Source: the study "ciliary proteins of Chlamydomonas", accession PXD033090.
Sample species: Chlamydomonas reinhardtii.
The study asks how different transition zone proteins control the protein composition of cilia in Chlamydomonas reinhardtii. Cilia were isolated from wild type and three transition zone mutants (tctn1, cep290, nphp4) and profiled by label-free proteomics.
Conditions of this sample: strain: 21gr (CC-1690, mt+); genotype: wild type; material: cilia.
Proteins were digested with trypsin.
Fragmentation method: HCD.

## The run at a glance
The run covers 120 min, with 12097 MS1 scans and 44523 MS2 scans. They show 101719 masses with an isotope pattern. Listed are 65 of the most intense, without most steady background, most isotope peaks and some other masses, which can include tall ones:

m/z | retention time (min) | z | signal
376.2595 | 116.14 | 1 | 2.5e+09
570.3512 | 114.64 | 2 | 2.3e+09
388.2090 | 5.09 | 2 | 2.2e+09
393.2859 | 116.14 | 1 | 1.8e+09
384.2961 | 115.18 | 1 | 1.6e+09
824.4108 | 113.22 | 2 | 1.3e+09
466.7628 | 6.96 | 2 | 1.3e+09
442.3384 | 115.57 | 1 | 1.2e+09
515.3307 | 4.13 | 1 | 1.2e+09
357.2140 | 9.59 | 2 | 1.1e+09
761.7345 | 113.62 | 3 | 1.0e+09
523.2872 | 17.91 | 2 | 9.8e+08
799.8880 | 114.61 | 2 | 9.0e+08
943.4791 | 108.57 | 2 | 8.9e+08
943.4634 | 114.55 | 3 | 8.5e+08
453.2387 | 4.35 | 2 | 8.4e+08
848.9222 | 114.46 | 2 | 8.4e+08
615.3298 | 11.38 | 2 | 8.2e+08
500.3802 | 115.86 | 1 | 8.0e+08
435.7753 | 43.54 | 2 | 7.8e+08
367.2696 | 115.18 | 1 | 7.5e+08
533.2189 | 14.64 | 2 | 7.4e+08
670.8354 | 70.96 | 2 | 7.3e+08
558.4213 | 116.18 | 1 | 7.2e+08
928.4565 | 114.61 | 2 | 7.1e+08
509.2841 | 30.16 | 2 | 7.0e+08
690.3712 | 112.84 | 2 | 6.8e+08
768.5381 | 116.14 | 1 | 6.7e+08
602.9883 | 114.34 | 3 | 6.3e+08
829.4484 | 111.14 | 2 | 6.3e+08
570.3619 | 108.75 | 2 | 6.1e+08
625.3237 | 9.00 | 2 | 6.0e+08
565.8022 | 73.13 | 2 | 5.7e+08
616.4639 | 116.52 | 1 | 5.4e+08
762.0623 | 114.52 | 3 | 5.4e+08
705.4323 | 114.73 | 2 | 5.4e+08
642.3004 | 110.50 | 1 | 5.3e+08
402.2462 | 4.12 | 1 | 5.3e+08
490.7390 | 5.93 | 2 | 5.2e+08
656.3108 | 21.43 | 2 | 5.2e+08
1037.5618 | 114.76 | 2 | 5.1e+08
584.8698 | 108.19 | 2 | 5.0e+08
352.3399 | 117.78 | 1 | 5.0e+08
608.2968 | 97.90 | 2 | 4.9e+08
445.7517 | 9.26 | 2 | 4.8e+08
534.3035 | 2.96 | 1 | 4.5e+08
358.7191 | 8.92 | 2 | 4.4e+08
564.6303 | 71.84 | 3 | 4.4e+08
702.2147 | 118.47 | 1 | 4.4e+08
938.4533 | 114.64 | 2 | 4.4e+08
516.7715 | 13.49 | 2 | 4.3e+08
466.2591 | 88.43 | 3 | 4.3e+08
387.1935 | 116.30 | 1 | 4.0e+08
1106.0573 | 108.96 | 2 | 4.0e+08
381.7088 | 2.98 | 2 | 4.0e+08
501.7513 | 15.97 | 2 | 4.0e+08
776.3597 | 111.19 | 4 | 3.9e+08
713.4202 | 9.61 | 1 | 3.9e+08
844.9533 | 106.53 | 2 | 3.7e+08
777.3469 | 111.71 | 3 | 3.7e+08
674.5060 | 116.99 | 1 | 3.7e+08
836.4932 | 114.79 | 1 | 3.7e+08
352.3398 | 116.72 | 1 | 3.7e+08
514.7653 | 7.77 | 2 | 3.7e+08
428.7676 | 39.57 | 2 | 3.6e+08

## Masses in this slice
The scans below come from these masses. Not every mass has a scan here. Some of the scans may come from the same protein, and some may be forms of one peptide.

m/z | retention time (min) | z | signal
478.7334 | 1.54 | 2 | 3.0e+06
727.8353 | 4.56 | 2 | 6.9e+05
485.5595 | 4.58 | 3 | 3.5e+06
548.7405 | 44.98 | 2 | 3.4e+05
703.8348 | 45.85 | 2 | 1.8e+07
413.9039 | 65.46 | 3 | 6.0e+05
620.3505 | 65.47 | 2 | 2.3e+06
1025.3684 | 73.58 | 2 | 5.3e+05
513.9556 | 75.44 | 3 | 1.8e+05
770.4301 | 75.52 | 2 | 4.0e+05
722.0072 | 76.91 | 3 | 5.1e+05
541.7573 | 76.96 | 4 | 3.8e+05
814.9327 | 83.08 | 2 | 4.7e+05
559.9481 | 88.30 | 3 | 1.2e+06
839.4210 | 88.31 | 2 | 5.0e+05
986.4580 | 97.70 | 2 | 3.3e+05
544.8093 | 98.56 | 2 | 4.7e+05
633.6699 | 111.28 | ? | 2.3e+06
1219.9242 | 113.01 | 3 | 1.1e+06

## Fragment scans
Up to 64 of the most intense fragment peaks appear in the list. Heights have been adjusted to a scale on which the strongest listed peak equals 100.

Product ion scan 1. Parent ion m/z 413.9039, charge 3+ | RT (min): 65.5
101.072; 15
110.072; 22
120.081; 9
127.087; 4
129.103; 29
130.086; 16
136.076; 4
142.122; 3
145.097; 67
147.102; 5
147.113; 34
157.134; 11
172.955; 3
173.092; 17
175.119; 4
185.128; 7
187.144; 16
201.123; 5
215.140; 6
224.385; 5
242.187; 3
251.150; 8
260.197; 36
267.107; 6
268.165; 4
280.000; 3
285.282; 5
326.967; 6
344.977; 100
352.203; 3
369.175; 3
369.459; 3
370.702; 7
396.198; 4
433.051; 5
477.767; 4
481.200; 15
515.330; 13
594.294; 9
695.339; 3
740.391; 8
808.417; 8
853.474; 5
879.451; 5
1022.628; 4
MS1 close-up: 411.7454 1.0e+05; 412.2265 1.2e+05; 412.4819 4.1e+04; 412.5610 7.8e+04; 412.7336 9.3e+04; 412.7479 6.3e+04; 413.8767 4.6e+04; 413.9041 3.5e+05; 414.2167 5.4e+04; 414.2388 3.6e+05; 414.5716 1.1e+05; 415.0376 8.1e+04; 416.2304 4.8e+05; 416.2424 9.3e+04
Best candidate: TALTLHEVDIK
Probability correct: 99%
Protein: Uncharacterized protein (CHLRE_01g029350v5, A0A2K3E6N2)
What each peak is:
101.072; 15 = ?
110.072; 22 = imm(H)
120.081; 9 = ?
127.087; 4 = ?
129.103; 29 = y1-H2O
130.086; 16 = y1-NH3
136.076; 4 = ?
142.122; 3 = ?
145.097; 67 = a2
147.102; 5 = ?
147.113; 34 = y1
157.134; 11 = ?
172.955; 3 = ?
173.092; 17 = b2
175.119; 4 = ?
185.128; 7 = ?
187.144; 16 = ?
201.123; 5 = ?
215.140; 6 = ?
224.385; 5 = ?
242.187; 3 = y2-H2O
251.150; 8 = ?
260.197; 36 = y2
267.107; 6 = ?
268.165; 4 = b3-H2O
280.000; 3 = ?
285.282; 5 = ?
326.967; 6 = ?
344.977; 100 = ?
352.203; 3 = ?
369.175; 3 = ?
369.459; 3 = ?
370.702; 7 = y6^2
396.198; 4 = ?
433.051; 5 = ?
477.767; 4 = y8^2
481.200; 15 = ?
515.330; 13 = ?
594.294; 9 = ?
695.339; 3 = ?
740.391; 8 = y6
808.417; 8 = ?
853.474; 5 = y7
879.451; 5 = ?
1022.628; 4 = ?

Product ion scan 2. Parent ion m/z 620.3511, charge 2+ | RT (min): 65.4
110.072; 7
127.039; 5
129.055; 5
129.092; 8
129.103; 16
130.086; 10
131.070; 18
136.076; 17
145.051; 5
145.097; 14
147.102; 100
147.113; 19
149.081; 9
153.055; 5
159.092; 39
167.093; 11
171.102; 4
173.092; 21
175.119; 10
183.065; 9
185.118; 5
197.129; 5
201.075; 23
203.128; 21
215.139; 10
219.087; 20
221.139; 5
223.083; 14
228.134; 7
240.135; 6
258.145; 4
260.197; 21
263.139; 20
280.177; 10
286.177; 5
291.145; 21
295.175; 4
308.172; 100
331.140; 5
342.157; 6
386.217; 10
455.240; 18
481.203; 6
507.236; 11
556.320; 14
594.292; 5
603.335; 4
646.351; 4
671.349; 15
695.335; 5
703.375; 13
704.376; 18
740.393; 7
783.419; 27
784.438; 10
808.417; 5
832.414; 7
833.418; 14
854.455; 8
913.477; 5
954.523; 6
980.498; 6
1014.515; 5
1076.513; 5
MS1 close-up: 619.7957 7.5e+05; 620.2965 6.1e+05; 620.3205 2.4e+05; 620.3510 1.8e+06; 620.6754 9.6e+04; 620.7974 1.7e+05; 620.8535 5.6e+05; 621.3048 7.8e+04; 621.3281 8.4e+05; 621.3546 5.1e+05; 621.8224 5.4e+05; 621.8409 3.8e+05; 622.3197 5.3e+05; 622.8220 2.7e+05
Same neutral mass as scan 1, in a different charge state and at about the same time. Shared peaks include scan 1's b2, y1, y2 and y6.
Best candidate: TALTLHEVDIK
Probability correct: 90%
Protein: Uncharacterized protein (CHLRE_01g029350v5, A0A2K3E6N2)
What each peak is:
110.072; 7 = imm(H)
127.039; 5 = ?
129.055; 5 = ?
129.092; 8 = ?
129.103; 16 = y1-H2O
130.086; 10 = y1-NH3
131.070; 18 = ?
136.076; 17 = ?
145.051; 5 = ?
145.097; 14 = a2
147.102; 100 = ?
147.113; 19 = y1
149.081; 9 = ?
153.055; 5 = ?
159.092; 39 = ?
167.093; 11 = ?
171.102; 4 = ?
173.092; 21 = b2
175.119; 10 = ?
183.065; 9 = ?
185.118; 5 = ?
197.129; 5 = ?
201.075; 23 = ?
203.128; 21 = ?
215.139; 10 = ?
219.087; 20 = ?
221.139; 5 = ?
223.083; 14 = ?
228.134; 7 = ?
240.135; 6 = ?
258.145; 4 = ?
260.197; 21 = y2
263.139; 20 = ?
280.177; 10 = ?
286.177; 5 = b3
291.145; 21 = ?
295.175; 4 = ?
308.172; 100 = ?
331.140; 5 = ?
342.157; 6 = ?
386.217; 10 = ?
455.240; 18 = ?
481.203; 6 = ?
507.236; 11 = ?
556.320; 14 = ?
594.292; 5 = ?
603.335; 4 = y5
646.351; 4 = ?
671.349; 15 = ?
695.335; 5 = ?
703.375; 13 = ?
704.376; 18 = ?
740.393; 7 = y6
783.419; 27 = ?
784.438; 10 = ?
808.417; 5 = ?
832.414; 7 = ?
833.418; 14 = ?
854.455; 8 = ?
913.477; 5 = ?
954.523; 6 = y8
980.498; 6 = b9
1014.515; 5 = ?
1076.513; 5 = ?

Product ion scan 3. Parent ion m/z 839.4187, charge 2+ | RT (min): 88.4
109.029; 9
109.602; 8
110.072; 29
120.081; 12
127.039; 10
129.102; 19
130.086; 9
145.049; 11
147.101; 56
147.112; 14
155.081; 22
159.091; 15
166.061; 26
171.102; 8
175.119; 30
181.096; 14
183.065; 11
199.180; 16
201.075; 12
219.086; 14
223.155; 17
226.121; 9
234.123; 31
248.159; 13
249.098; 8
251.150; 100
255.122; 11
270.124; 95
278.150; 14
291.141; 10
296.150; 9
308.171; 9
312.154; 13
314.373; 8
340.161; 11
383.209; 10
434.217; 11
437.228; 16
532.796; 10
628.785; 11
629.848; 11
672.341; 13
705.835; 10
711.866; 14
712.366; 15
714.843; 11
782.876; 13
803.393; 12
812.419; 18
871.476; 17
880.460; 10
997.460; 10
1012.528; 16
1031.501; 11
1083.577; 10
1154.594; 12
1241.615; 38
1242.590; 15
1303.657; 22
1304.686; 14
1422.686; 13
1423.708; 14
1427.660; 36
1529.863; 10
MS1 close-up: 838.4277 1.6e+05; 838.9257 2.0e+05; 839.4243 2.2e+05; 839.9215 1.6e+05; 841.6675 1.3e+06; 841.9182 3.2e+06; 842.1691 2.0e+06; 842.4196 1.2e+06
Best candidate: LHWSDNLGHLAVC[Carbamidomethyl]R
Probability correct: 99%
Protein: Uncharacterized protein (CHLRE_01g029350v5, A0A2K3E6N2)
What each peak is:
109.029; 9 = ?
109.602; 8 = ?
110.072; 29 = imm(H)
120.081; 12 = ?
127.039; 10 = ?
129.102; 19 = ?
130.086; 9 = ?
145.049; 11 = ?
147.101; 56 = ?
147.112; 14 = ?
155.081; 22 = ?
159.091; 15 = imm(W)
166.061; 26 = ?
171.102; 8 = ?
175.119; 30 = y1
181.096; 14 = ?
183.065; 11 = ?
199.180; 16 = ?
201.075; 12 = ?
219.086; 14 = ?
223.155; 17 = a2
226.121; 9 = ?
234.123; 31 = ?
248.159; 13 = ?
249.098; 8 = ?
251.150; 100 = b2
255.122; 11 = ?
270.124; 95 = ?
278.150; 14 = ?
291.141; 10 = ?
296.150; 9 = ?
308.171; 9 = int(LGH)
312.154; 13 = ?
314.373; 8 = ?
340.161; 11 = ?
383.209; 10 = ?
434.217; 11 = y3
437.228; 16 = b3
532.796; 10 = ?
628.785; 11 = ?
629.848; 11 = ?
672.341; 13 = b12^2
705.835; 10 = y12-NH3^2
711.866; 14 = ?
712.366; 15 = ?
714.843; 11 = ?
782.876; 13 = y13^2
803.393; 12 = ?
812.419; 18 = y7
871.476; 17 = ?
880.460; 10 = ?
997.460; 10 = ?
1012.528; 16 = ?
1031.501; 11 = ?
1083.577; 10 = ?
1154.594; 12 = ?
1241.615; 38 = y11
1242.590; 15 = ?
1303.657; 22 = ?
1304.686; 14 = ?
1422.686; 13 = ?
1423.708; 14 = ?
1427.660; 36 = ?
1529.863; 10 = ?

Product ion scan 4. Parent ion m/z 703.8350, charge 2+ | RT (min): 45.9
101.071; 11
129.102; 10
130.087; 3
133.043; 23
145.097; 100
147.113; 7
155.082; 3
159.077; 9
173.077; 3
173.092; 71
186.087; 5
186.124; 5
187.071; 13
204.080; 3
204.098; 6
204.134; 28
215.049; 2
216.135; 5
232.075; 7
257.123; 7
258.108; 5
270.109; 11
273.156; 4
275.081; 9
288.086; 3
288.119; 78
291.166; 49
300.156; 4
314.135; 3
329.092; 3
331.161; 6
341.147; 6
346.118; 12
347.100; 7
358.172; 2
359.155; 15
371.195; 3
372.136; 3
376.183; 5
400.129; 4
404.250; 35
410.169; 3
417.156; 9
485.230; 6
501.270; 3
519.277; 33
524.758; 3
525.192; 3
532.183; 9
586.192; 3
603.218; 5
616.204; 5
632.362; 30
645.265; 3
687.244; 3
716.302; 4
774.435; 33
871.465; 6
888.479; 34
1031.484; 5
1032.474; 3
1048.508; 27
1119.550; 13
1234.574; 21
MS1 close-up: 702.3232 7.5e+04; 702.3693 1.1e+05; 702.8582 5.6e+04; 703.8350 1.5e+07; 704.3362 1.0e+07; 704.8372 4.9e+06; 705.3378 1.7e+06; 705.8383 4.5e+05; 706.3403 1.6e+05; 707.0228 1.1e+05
Best candidate: unidentified

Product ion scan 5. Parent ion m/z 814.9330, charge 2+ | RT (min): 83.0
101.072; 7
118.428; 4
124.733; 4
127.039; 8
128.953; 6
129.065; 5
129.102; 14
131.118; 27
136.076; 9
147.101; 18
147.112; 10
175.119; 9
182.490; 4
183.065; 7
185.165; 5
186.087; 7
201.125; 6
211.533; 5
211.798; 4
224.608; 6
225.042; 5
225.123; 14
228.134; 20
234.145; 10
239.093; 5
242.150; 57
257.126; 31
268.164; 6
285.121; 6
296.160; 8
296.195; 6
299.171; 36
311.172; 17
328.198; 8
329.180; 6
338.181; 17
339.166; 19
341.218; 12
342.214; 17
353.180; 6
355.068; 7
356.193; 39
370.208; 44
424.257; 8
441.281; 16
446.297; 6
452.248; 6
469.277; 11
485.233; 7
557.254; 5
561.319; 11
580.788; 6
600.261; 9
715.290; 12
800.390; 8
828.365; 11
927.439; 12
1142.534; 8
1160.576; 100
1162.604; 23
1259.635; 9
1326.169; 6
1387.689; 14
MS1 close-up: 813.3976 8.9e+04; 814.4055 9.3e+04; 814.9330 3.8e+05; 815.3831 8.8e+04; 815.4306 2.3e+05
Best candidate: IQGAVPSSNVDDLVSK
Probability correct: 99%
Protein: UBX domain-containing protein (CHLRE_06g293900v5, A0A2K3DQG3)
What each peak is:
101.072; 7 = imm(Q)
118.428; 4 = ?
124.733; 4 = ?
127.039; 8 = ?
128.953; 6 = ?
129.065; 5 = ?
129.102; 14 = y1-H2O
131.118; 27 = ?
136.076; 9 = ?
147.101; 18 = ?
147.112; 10 = y1
175.119; 9 = ?
182.490; 4 = ?
183.065; 7 = ?
185.165; 5 = ?
186.087; 7 = ?
201.125; 6 = ?
211.533; 5 = ?
211.798; 4 = ?
224.608; 6 = ?
225.042; 5 = ?
225.123; 14 = b2-NH3
228.134; 20 = int(GAV)
234.145; 10 = y2
239.093; 5 = ?
242.150; 57 = b2
257.126; 31 = int(QGA)
268.164; 6 = int(AVP)
285.121; 6 = ?
296.160; 8 = ?
296.195; 6 = ?
299.171; 36 = b3
311.172; 17 = ?
328.198; 8 = ?
329.180; 6 = ?
338.181; 17 = ?
339.166; 19 = ?
341.218; 12 = ?
342.214; 17 = a4
353.180; 6 = b4-NH3
355.068; 7 = ?
356.193; 39 = int(QGAV)
370.208; 44 = b4
424.257; 8 = ?
441.281; 16 = a5
446.297; 6 = y4
452.248; 6 = b5-NH3
469.277; 11 = b5
485.233; 7 = int(PSSNV)
557.254; 5 = ?
561.319; 11 = y5
580.788; 6 = y11^2
600.261; 9 = int(PSSNVD)
715.290; 12 = ?
800.390; 8 = ?
828.365; 11 = ?
927.439; 12 = ?
1142.534; 8 = ?
1160.576; 100 = y11
1162.604; 23 = ?
1259.635; 9 = y12
1326.169; 6 = ?
1387.689; 14 = y14

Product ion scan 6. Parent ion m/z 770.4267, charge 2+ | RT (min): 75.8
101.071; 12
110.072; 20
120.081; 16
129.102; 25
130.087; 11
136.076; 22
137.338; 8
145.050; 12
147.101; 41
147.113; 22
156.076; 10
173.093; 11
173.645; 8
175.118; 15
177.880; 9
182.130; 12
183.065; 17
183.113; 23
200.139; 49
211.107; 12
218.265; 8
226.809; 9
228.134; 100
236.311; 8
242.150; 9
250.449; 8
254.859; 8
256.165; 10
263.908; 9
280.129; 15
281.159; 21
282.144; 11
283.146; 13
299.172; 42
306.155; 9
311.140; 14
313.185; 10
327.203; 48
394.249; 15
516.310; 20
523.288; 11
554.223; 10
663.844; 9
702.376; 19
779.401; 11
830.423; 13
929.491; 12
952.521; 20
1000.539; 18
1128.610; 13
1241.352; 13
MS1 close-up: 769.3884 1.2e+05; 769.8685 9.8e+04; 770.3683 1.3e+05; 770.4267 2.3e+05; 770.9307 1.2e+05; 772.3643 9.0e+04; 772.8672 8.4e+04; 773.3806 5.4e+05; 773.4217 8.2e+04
Best candidate: QVALQAVQADNAALK
Probability correct: 99%
Protein: UBX domain-containing protein (CHLRE_06g293900v5, A0A2K3DQG3)
What each peak is:
101.071; 12 = a1
110.072; 20 = ?
120.081; 16 = ?
129.102; 25 = y1-H2O
130.087; 11 = y1-NH3
136.076; 22 = ?
137.338; 8 = ?
145.050; 12 = ?
147.101; 41 = ?
147.113; 22 = y1
156.076; 10 = ?
173.093; 11 = ?
173.645; 8 = ?
175.118; 15 = ?
177.880; 9 = ?
182.130; 12 = ?
183.065; 17 = ?
183.113; 23 = ?
200.139; 49 = a2
211.107; 12 = b2-NH3
218.265; 8 = ?
226.809; 9 = ?
228.134; 100 = b2
236.311; 8 = ?
242.150; 9 = int(LQ)
250.449; 8 = ?
254.859; 8 = ?
256.165; 10 = int(AAL)
263.908; 9 = ?
280.129; 15 = ?
281.159; 21 = b3-H2O
282.144; 11 = b3-NH3
283.146; 13 = ?
299.172; 42 = b3
306.155; 9 = ?
311.140; 14 = ?
313.185; 10 = int(ALQ)
327.203; 48 = ?
394.249; 15 = b4-H2O
516.310; 20 = y5
523.288; 11 = b5-NH3
554.223; 10 = ?
663.844; 9 = ?
702.376; 19 = y7
779.401; 11 = ?
830.423; 13 = y8
929.491; 12 = y9
952.521; 20 = ?
1000.539; 18 = y10
1128.610; 13 = y11
1241.352; 13 = ?

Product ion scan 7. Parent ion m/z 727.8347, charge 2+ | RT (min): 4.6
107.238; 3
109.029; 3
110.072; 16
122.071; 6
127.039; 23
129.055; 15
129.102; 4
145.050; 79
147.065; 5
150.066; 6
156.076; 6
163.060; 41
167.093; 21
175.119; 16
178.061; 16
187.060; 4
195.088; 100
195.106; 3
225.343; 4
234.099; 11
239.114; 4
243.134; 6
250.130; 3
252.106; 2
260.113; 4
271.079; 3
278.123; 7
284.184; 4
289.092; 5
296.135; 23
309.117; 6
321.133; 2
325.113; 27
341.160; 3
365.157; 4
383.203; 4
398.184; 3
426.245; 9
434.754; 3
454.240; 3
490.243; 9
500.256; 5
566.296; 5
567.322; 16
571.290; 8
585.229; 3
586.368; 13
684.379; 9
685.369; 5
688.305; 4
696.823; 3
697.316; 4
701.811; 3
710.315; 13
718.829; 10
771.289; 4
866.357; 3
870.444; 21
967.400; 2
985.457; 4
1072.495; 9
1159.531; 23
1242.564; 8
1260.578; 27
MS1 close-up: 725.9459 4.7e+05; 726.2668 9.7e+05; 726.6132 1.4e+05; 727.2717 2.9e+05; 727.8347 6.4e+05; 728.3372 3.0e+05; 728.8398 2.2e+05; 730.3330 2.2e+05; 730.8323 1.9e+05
Best candidate: GHTSSDGEIASTHR
Probability correct: 99%
Protein: Uncharacterized protein (CHLRE_01g029350v5, A0A2K3E6N2)
What each peak is:
107.238; 3 = ?
109.029; 3 = ?
110.072; 16 = imm(H)
122.071; 6 = ?
127.039; 23 = ?
129.055; 15 = ?
129.102; 4 = ?
145.050; 79 = ?
147.065; 5 = ?
150.066; 6 = ?
156.076; 6 = ?
163.060; 41 = ?
167.093; 21 = a2
175.119; 16 = y1
178.061; 16 = ?
187.060; 4 = ?
195.088; 100 = b2
195.106; 3 = ?
225.343; 4 = ?
234.099; 11 = ?
239.114; 4 = int(HT)
243.134; 6 = int(EI)
250.130; 3 = ?
252.106; 2 = ?
260.113; 4 = ?
271.079; 3 = ?
278.123; 7 = b3-H2O
284.184; 4 = ?
289.092; 5 = ?
296.135; 23 = b3
309.117; 6 = ?
321.133; 2 = ?
325.113; 27 = ?
341.160; 3 = ?
365.157; 4 = b4-H2O
383.203; 4 = ?
398.184; 3 = ?
426.245; 9 = ?
434.754; 3 = ?
454.240; 3 = ?
490.243; 9 = ?
500.256; 5 = y4
566.296; 5 = ?
567.322; 16 = ?
571.290; 8 = y5
585.229; 3 = b6
586.368; 13 = ?
684.379; 9 = y6
685.369; 5 = ?
688.305; 4 = ?
696.823; 3 = ?
697.316; 4 = ?
701.811; 3 = ?
710.315; 13 = ?
718.829; 10 = p-H2O^2
771.289; 4 = b8
866.357; 3 = b9-H2O
870.444; 21 = y8
967.400; 2 = ?
985.457; 4 = y9
1072.495; 9 = y10
1159.531; 23 = y11
1242.564; 8 = y12-H2O
1260.578; 27 = y12

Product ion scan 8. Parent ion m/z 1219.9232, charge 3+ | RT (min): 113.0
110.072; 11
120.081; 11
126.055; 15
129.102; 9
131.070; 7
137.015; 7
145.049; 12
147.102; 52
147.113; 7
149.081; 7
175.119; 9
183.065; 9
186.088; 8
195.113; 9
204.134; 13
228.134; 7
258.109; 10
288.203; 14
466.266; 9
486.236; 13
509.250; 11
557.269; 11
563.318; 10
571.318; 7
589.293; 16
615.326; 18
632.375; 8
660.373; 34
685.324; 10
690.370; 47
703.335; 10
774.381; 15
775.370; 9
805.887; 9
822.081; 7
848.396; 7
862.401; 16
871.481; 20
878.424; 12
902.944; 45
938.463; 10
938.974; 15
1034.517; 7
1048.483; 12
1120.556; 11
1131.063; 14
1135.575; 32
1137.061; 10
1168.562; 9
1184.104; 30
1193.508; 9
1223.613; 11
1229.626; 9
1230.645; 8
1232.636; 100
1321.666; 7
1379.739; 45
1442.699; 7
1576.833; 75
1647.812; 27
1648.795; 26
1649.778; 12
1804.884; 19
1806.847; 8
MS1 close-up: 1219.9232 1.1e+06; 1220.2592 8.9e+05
Best candidate: AEQGFGLAC[Carbamidomethyl]C[Carbamidomethyl]VPPPPSLAPPPPRPDTAATDAGAADGK as its M+1 isotope
Probability correct: 90%
Protein: Uncharacterized protein (CHLRE_01g029350v5, A0A2K3E6N2)
What each peak is:
110.072; 11 = ?
120.081; 11 = imm(F)
126.055; 15 = ?
129.102; 9 = y1-H2O
131.070; 7 = ?
137.015; 7 = ?
145.049; 12 = ?
147.102; 52 = ?
147.113; 7 = y1
149.081; 7 = ?
175.119; 9 = ?
183.065; 9 = ?
186.088; 8 = ?
195.113; 9 = ?
204.134; 13 = y2
228.134; 7 = ?
258.109; 10 = int(AAD)
288.203; 14 = ?
466.266; 9 = int(PPSLA)
486.236; 13 = ?
509.250; 11 = ?
557.269; 11 = ?
563.318; 10 = int(PPPSLA)
571.318; 7 = ?
589.293; 16 = y7
615.326; 18 = ?
632.375; 8 = ?
660.373; 34 = ?
685.324; 10 = b7-H2O
690.370; 47 = ?
703.335; 10 = b7
774.381; 15 = b8
775.370; 9 = ?
805.887; 9 = y17^2
822.081; 7 = ?
848.396; 7 = ?
862.401; 16 = ?
871.481; 20 = ?
878.424; 12 = ?
902.944; 45 = y19^2
938.463; 10 = y20^2
938.974; 15 = ?
1034.517; 7 = ?
1048.483; 12 = y12
1120.556; 11 = ?
1131.063; 14 = ?
1135.575; 32 = y24^2
1137.061; 10 = ?
1168.562; 9 = ?
1184.104; 30 = y25^2
1193.508; 9 = b11
1223.613; 11 = y26-H2O^2
1229.626; 9 = ?
1230.645; 8 = ?
1232.636; 100 = y26^2
1321.666; 7 = ?
1379.739; 45 = ?
1442.699; 7 = ?
1576.833; 75 = ?
1647.812; 27 = ?
1648.795; 26 = ?
1649.778; 12 = ?
1804.884; 19 = y19
1806.847; 8 = ?

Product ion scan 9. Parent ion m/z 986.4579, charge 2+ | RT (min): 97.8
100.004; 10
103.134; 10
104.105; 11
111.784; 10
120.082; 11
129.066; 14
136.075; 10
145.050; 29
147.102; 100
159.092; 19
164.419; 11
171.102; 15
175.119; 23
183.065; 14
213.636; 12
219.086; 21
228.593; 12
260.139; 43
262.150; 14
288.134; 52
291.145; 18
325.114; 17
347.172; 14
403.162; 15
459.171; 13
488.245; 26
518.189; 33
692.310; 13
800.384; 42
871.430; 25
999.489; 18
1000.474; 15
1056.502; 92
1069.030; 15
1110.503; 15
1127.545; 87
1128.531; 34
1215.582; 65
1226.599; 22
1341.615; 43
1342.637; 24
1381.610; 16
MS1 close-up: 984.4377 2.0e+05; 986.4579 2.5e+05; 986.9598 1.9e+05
Best candidate: TWDDIDVAGGAAGGPTPESR
Probability correct: 99%
Protein: UBX domain-containing protein (CHLRE_06g293900v5, A0A2K3DQG3)
What each peak is:
100.004; 10 = ?
103.134; 10 = ?
104.105; 11 = ?
111.784; 10 = ?
120.082; 11 = ?
129.066; 14 = int(AG)
136.075; 10 = ?
145.050; 29 = ?
147.102; 100 = ?
159.092; 19 = imm(W)
164.419; 11 = ?
171.102; 15 = ?
175.119; 23 = y1
183.065; 14 = ?
213.636; 12 = ?
219.086; 21 = ?
228.593; 12 = ?
260.139; 43 = a2
262.150; 14 = y2
288.134; 52 = b2
291.145; 18 = ?
325.114; 17 = ?
347.172; 14 = ?
403.162; 15 = b3
459.171; 13 = int(DDID)
488.245; 26 = y4
518.189; 33 = b4
692.310; 13 = ?
800.384; 42 = y8
871.430; 25 = y9
999.489; 18 = y11
1000.474; 15 = ?
1056.502; 92 = y12
1069.030; 15 = ?
1110.503; 15 = y13-NH3
1127.545; 87 = y13
1128.531; 34 = ?
1215.582; 65 = ?
1226.599; 22 = y14
1341.615; 43 = y15
1342.637; 24 = ?
1381.610; 16 = ?

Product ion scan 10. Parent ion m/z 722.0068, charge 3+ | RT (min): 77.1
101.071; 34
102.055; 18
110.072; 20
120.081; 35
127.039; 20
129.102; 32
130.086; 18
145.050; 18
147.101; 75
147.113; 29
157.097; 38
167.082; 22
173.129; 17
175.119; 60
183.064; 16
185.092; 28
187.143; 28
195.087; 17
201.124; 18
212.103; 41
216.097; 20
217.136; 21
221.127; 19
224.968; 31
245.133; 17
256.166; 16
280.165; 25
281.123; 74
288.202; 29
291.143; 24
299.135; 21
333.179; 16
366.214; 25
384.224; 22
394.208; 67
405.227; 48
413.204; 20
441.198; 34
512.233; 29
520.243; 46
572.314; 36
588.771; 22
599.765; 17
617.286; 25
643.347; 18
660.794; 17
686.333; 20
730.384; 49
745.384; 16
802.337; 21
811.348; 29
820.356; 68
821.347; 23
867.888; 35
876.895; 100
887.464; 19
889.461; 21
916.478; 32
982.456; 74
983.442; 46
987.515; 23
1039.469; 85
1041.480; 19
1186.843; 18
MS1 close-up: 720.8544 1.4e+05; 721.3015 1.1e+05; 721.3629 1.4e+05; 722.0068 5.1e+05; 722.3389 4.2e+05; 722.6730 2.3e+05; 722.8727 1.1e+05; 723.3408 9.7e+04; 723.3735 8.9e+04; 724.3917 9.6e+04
Best candidate: GGPSILSTMSGHGPGGGGHDVMR
Probability correct: 99%
Protein: Uncharacterized protein (CHLRE_01g029350v5, A0A2K3E6N2)
What each peak is:
101.071; 34 = ?
102.055; 18 = ?
110.072; 20 = imm(H)
120.081; 35 = ?
127.039; 20 = ?
129.102; 32 = ?
130.086; 18 = ?
145.050; 18 = ?
147.101; 75 = ?
147.113; 29 = ?
157.097; 38 = int(PS-CO)
167.082; 22 = int(PS-H2O)
173.129; 17 = int(SI-CO)
175.119; 60 = y1
183.064; 16 = ?
185.092; 28 = int(PS)
187.143; 28 = ?
195.087; 17 = int(GH)
201.124; 18 = int(SI)
212.103; 41 = b3
216.097; 20 = ?
217.136; 21 = ?
221.127; 19 = ?
224.968; 31 = ?
245.133; 17 = ?
256.166; 16 = ?
280.165; 25 = ?
281.123; 74 = b4-H2O
288.202; 29 = ?
291.143; 24 = ?
299.135; 21 = b4
333.179; 16 = ?
366.214; 25 = ?
384.224; 22 = ?
394.208; 67 = b5-H2O
405.227; 48 = y3
413.204; 20 = ?
441.198; 34 = ?
512.233; 29 = ?
520.243; 46 = y11^2
572.314; 36 = ?
588.771; 22 = y12^2
599.765; 17 = ?
617.286; 25 = y13^2
643.347; 18 = ?
660.794; 17 = y14^2
686.333; 20 = ?
730.384; 49 = ?
745.384; 16 = ?
802.337; 21 = ?
811.348; 29 = y8-NH3
820.356; 68 = y17^2
821.347; 23 = ?
867.888; 35 = y18-H2O^2
876.895; 100 = y18^2
887.464; 19 = ?
889.461; 21 = ?
916.478; 32 = ?
982.456; 74 = y10
983.442; 46 = ?
987.515; 23 = ?
1039.469; 85 = y11
1041.480; 19 = ?
1186.843; 18 = ?

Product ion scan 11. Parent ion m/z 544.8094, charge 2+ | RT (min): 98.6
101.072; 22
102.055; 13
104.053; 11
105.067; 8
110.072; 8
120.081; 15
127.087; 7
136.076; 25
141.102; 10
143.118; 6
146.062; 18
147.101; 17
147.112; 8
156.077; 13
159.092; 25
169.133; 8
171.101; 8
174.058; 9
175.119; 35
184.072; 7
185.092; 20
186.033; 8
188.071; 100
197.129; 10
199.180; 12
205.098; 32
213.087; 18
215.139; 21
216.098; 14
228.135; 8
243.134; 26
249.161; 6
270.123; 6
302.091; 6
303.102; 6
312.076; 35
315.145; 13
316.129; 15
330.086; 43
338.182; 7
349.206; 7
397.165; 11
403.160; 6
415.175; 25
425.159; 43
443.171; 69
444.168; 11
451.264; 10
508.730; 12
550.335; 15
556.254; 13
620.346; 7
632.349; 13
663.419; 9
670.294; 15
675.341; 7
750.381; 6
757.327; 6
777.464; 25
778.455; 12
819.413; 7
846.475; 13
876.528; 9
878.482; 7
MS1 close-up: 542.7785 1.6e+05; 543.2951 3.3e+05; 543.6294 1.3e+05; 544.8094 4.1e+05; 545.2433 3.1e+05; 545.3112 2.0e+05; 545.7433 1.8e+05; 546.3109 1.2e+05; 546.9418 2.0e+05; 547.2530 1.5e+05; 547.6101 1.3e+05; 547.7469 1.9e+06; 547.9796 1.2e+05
Best candidate: DPVNLVIYR
Probability correct: 99%
Protein: UBX domain-containing protein (CHLRE_06g293900v5, A0A2K3DQG3)
What each peak is:
101.072; 22 = ?
102.055; 13 = ?
104.053; 11 = ?
105.067; 8 = ?
110.072; 8 = ?
120.081; 15 = ?
127.087; 7 = ?
136.076; 25 = imm(Y)
141.102; 10 = ?
143.118; 6 = ?
146.062; 18 = ?
147.101; 17 = ?
147.112; 8 = ?
156.077; 13 = ?
159.092; 25 = ?
169.133; 8 = ?
171.101; 8 = ?
174.058; 9 = ?
175.119; 35 = y1
184.072; 7 = ?
185.092; 20 = a2
186.033; 8 = ?
188.071; 100 = ?
197.129; 10 = ?
199.180; 12 = ?
205.098; 32 = ?
213.087; 18 = b2
215.139; 21 = ?
216.098; 14 = ?
228.135; 8 = ?
243.134; 26 = ?
249.161; 6 = ?
270.123; 6 = ?
302.091; 6 = ?
303.102; 6 = ?
312.076; 35 = ?
315.145; 13 = ?
316.129; 15 = ?
330.086; 43 = ?
338.182; 7 = y2
349.206; 7 = ?
397.165; 11 = ?
403.160; 6 = ?
415.175; 25 = ?
425.159; 43 = ?
443.171; 69 = ?
444.168; 11 = ?
451.264; 10 = y3
508.730; 12 = ?
550.335; 15 = y4
556.254; 13 = ?
620.346; 7 = b6-H2O
632.349; 13 = ?
663.419; 9 = y5
670.294; 15 = ?
675.341; 7 = ?
750.381; 6 = ?
757.327; 6 = ?
777.464; 25 = y6
778.455; 12 = ?
819.413; 7 = ?
846.475; 13 = ?
876.528; 9 = y7
878.482; 7 = ?

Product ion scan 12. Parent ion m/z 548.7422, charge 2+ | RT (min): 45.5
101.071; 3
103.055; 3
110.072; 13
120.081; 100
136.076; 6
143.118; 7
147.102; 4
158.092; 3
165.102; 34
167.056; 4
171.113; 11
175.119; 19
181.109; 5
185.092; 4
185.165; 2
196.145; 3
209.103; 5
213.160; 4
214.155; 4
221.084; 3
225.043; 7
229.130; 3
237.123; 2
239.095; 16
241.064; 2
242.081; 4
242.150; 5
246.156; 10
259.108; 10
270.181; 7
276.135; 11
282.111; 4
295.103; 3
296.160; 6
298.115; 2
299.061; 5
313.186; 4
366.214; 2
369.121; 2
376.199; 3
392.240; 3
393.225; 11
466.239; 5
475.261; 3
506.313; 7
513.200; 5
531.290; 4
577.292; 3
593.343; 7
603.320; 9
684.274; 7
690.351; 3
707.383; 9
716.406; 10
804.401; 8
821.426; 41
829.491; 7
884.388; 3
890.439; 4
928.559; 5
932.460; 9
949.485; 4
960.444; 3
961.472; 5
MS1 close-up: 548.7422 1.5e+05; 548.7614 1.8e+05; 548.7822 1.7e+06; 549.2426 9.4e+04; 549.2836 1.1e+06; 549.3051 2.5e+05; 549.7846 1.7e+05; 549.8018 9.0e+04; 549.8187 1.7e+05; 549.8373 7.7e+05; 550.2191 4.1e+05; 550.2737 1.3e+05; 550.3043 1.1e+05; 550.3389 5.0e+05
Best candidate: DPSIC[Carbamidomethyl]FSDR
Probability correct: 90%
Protein: Uncharacterized protein (CHLRE_01g029350v5, A0A2K3E6N2)
What each peak is:
101.071; 3 = ?
103.055; 3 = ?
110.072; 13 = ?
120.081; 100 = imm(F)
136.076; 6 = ?
143.118; 7 = ?
147.102; 4 = ?
158.092; 3 = y1-NH3
165.102; 34 = ?
167.056; 4 = ?
171.113; 11 = ?
175.119; 19 = y1
181.109; 5 = ?
185.092; 4 = a2
185.165; 2 = ?
196.145; 3 = ?
209.103; 5 = ?
213.160; 4 = ?
214.155; 4 = ?
221.084; 3 = ?
225.043; 7 = ?
229.130; 3 = ?
237.123; 2 = ?
239.095; 16 = ?
241.064; 2 = ?
242.081; 4 = ?
242.150; 5 = ?
246.156; 10 = ?
259.108; 10 = ?
270.181; 7 = ?
276.135; 11 = ?
282.111; 4 = b3-H2O
295.103; 3 = ?
296.160; 6 = ?
298.115; 2 = ?
299.061; 5 = ?
313.186; 4 = ?
366.214; 2 = ?
369.121; 2 = ?
376.199; 3 = ?
392.240; 3 = ?
393.225; 11 = ?
466.239; 5 = ?
475.261; 3 = ?
506.313; 7 = ?
513.200; 5 = ?
531.290; 4 = ?
577.292; 3 = ?
593.343; 7 = ?
603.320; 9 = ?
684.274; 7 = y5
690.351; 3 = ?
707.383; 9 = ?
716.406; 10 = ?
804.401; 8 = ?
821.426; 41 = ?
829.491; 7 = ?
884.388; 3 = y7
890.439; 4 = ?
928.559; 5 = ?
932.460; 9 = ?
949.485; 4 = ?
960.444; 3 = ?
961.472; 5 = ?
Apparently also in the isolation window: FQNNSLFAR (2+, m/z 548.78): y2 at 246.156 | b2 at 276.135 | y3 at 393.225 | y4 at 506.313 | y5 at 593.343 | y6 at 707.383 | y7 at 821.426 | y8 at 949.485

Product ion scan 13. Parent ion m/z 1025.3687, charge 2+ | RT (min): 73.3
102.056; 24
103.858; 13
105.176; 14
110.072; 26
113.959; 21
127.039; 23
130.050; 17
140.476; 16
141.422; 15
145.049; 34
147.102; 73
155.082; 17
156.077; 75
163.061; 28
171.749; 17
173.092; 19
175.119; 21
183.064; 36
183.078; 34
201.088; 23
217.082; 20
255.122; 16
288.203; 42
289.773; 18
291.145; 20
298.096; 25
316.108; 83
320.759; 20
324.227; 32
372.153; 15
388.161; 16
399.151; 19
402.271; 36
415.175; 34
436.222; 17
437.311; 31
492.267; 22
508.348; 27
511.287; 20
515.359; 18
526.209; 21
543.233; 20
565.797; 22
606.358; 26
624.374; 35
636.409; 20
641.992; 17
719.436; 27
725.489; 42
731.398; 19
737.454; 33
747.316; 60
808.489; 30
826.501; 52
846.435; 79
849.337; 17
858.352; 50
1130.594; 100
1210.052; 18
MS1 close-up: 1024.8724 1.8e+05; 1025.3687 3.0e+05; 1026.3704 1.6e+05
Best candidate: not identified

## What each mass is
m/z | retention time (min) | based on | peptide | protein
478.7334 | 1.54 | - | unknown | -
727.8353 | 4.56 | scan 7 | GHTSSDGEIASTHR | Uncharacterized protein (A0A2K3E6N2)
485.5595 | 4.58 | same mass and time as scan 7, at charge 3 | GHTSSDGEIASTHR | Uncharacterized protein (A0A2K3E6N2)
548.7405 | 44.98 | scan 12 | DPSIC[Carbamidomethyl]FSDR | Uncharacterized protein (A0A2K3E6N2)
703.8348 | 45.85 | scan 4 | unknown | -
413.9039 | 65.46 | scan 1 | TALTLHEVDIK | Uncharacterized protein (A0A2K3E6N2)
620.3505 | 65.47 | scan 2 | TALTLHEVDIK | Uncharacterized protein (A0A2K3E6N2)
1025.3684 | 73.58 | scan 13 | unknown | -
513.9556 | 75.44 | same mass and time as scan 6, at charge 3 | QVALQAVQADNAALK | UBX domain-containing protein (A0A2K3DQG3)
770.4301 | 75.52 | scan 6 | QVALQAVQADNAALK | UBX domain-containing protein (A0A2K3DQG3)
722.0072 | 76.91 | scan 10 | GGPSILSTMSGHGPGGGGHDVMR | Uncharacterized protein (A0A2K3E6N2)
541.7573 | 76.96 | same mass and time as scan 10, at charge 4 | GGPSILSTMSGHGPGGGGHDVMR | Uncharacterized protein (A0A2K3E6N2)
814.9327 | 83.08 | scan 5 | IQGAVPSSNVDDLVSK | UBX domain-containing protein (A0A2K3DQG3)
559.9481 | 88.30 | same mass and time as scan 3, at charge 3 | LHWSDNLGHLAVC[Carbamidomethyl]R | Uncharacterized protein (A0A2K3E6N2)
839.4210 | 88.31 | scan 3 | LHWSDNLGHLAVC[Carbamidomethyl]R | Uncharacterized protein (A0A2K3E6N2)
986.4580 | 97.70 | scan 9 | TWDDIDVAGGAAGGPTPESR | UBX domain-containing protein (A0A2K3DQG3)
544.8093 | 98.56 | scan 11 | DPVNLVIYR | UBX domain-containing protein (A0A2K3DQG3)
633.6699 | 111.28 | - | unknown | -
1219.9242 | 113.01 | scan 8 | AEQGFGLAC[Carbamidomethyl]C[Carbamidomethyl]VPPPPSLAPPPPRPDTAATDAGAADGK as its M+1 isotope | Uncharacterized protein (A0A2K3E6N2)

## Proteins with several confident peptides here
- Scans 1, 2, 3, 7, 8, 10 and 12: 6 peptides of Uncharacterized protein (CHLRE_01g029350v5, A0A2K3E6N2). These scans cover residues 98-106, 134-144, 169-182, 485-498, 502-524 and 551-587 of its 945 residues.
- Scans 5, 6, 9 and 11: 4 peptides of UBX domain-containing protein (CHLRE_06g293900v5, A0A2K3DQG3). These scans cover residues 11-26, 95-109, 410-418 and 505-524 of its 684 residues.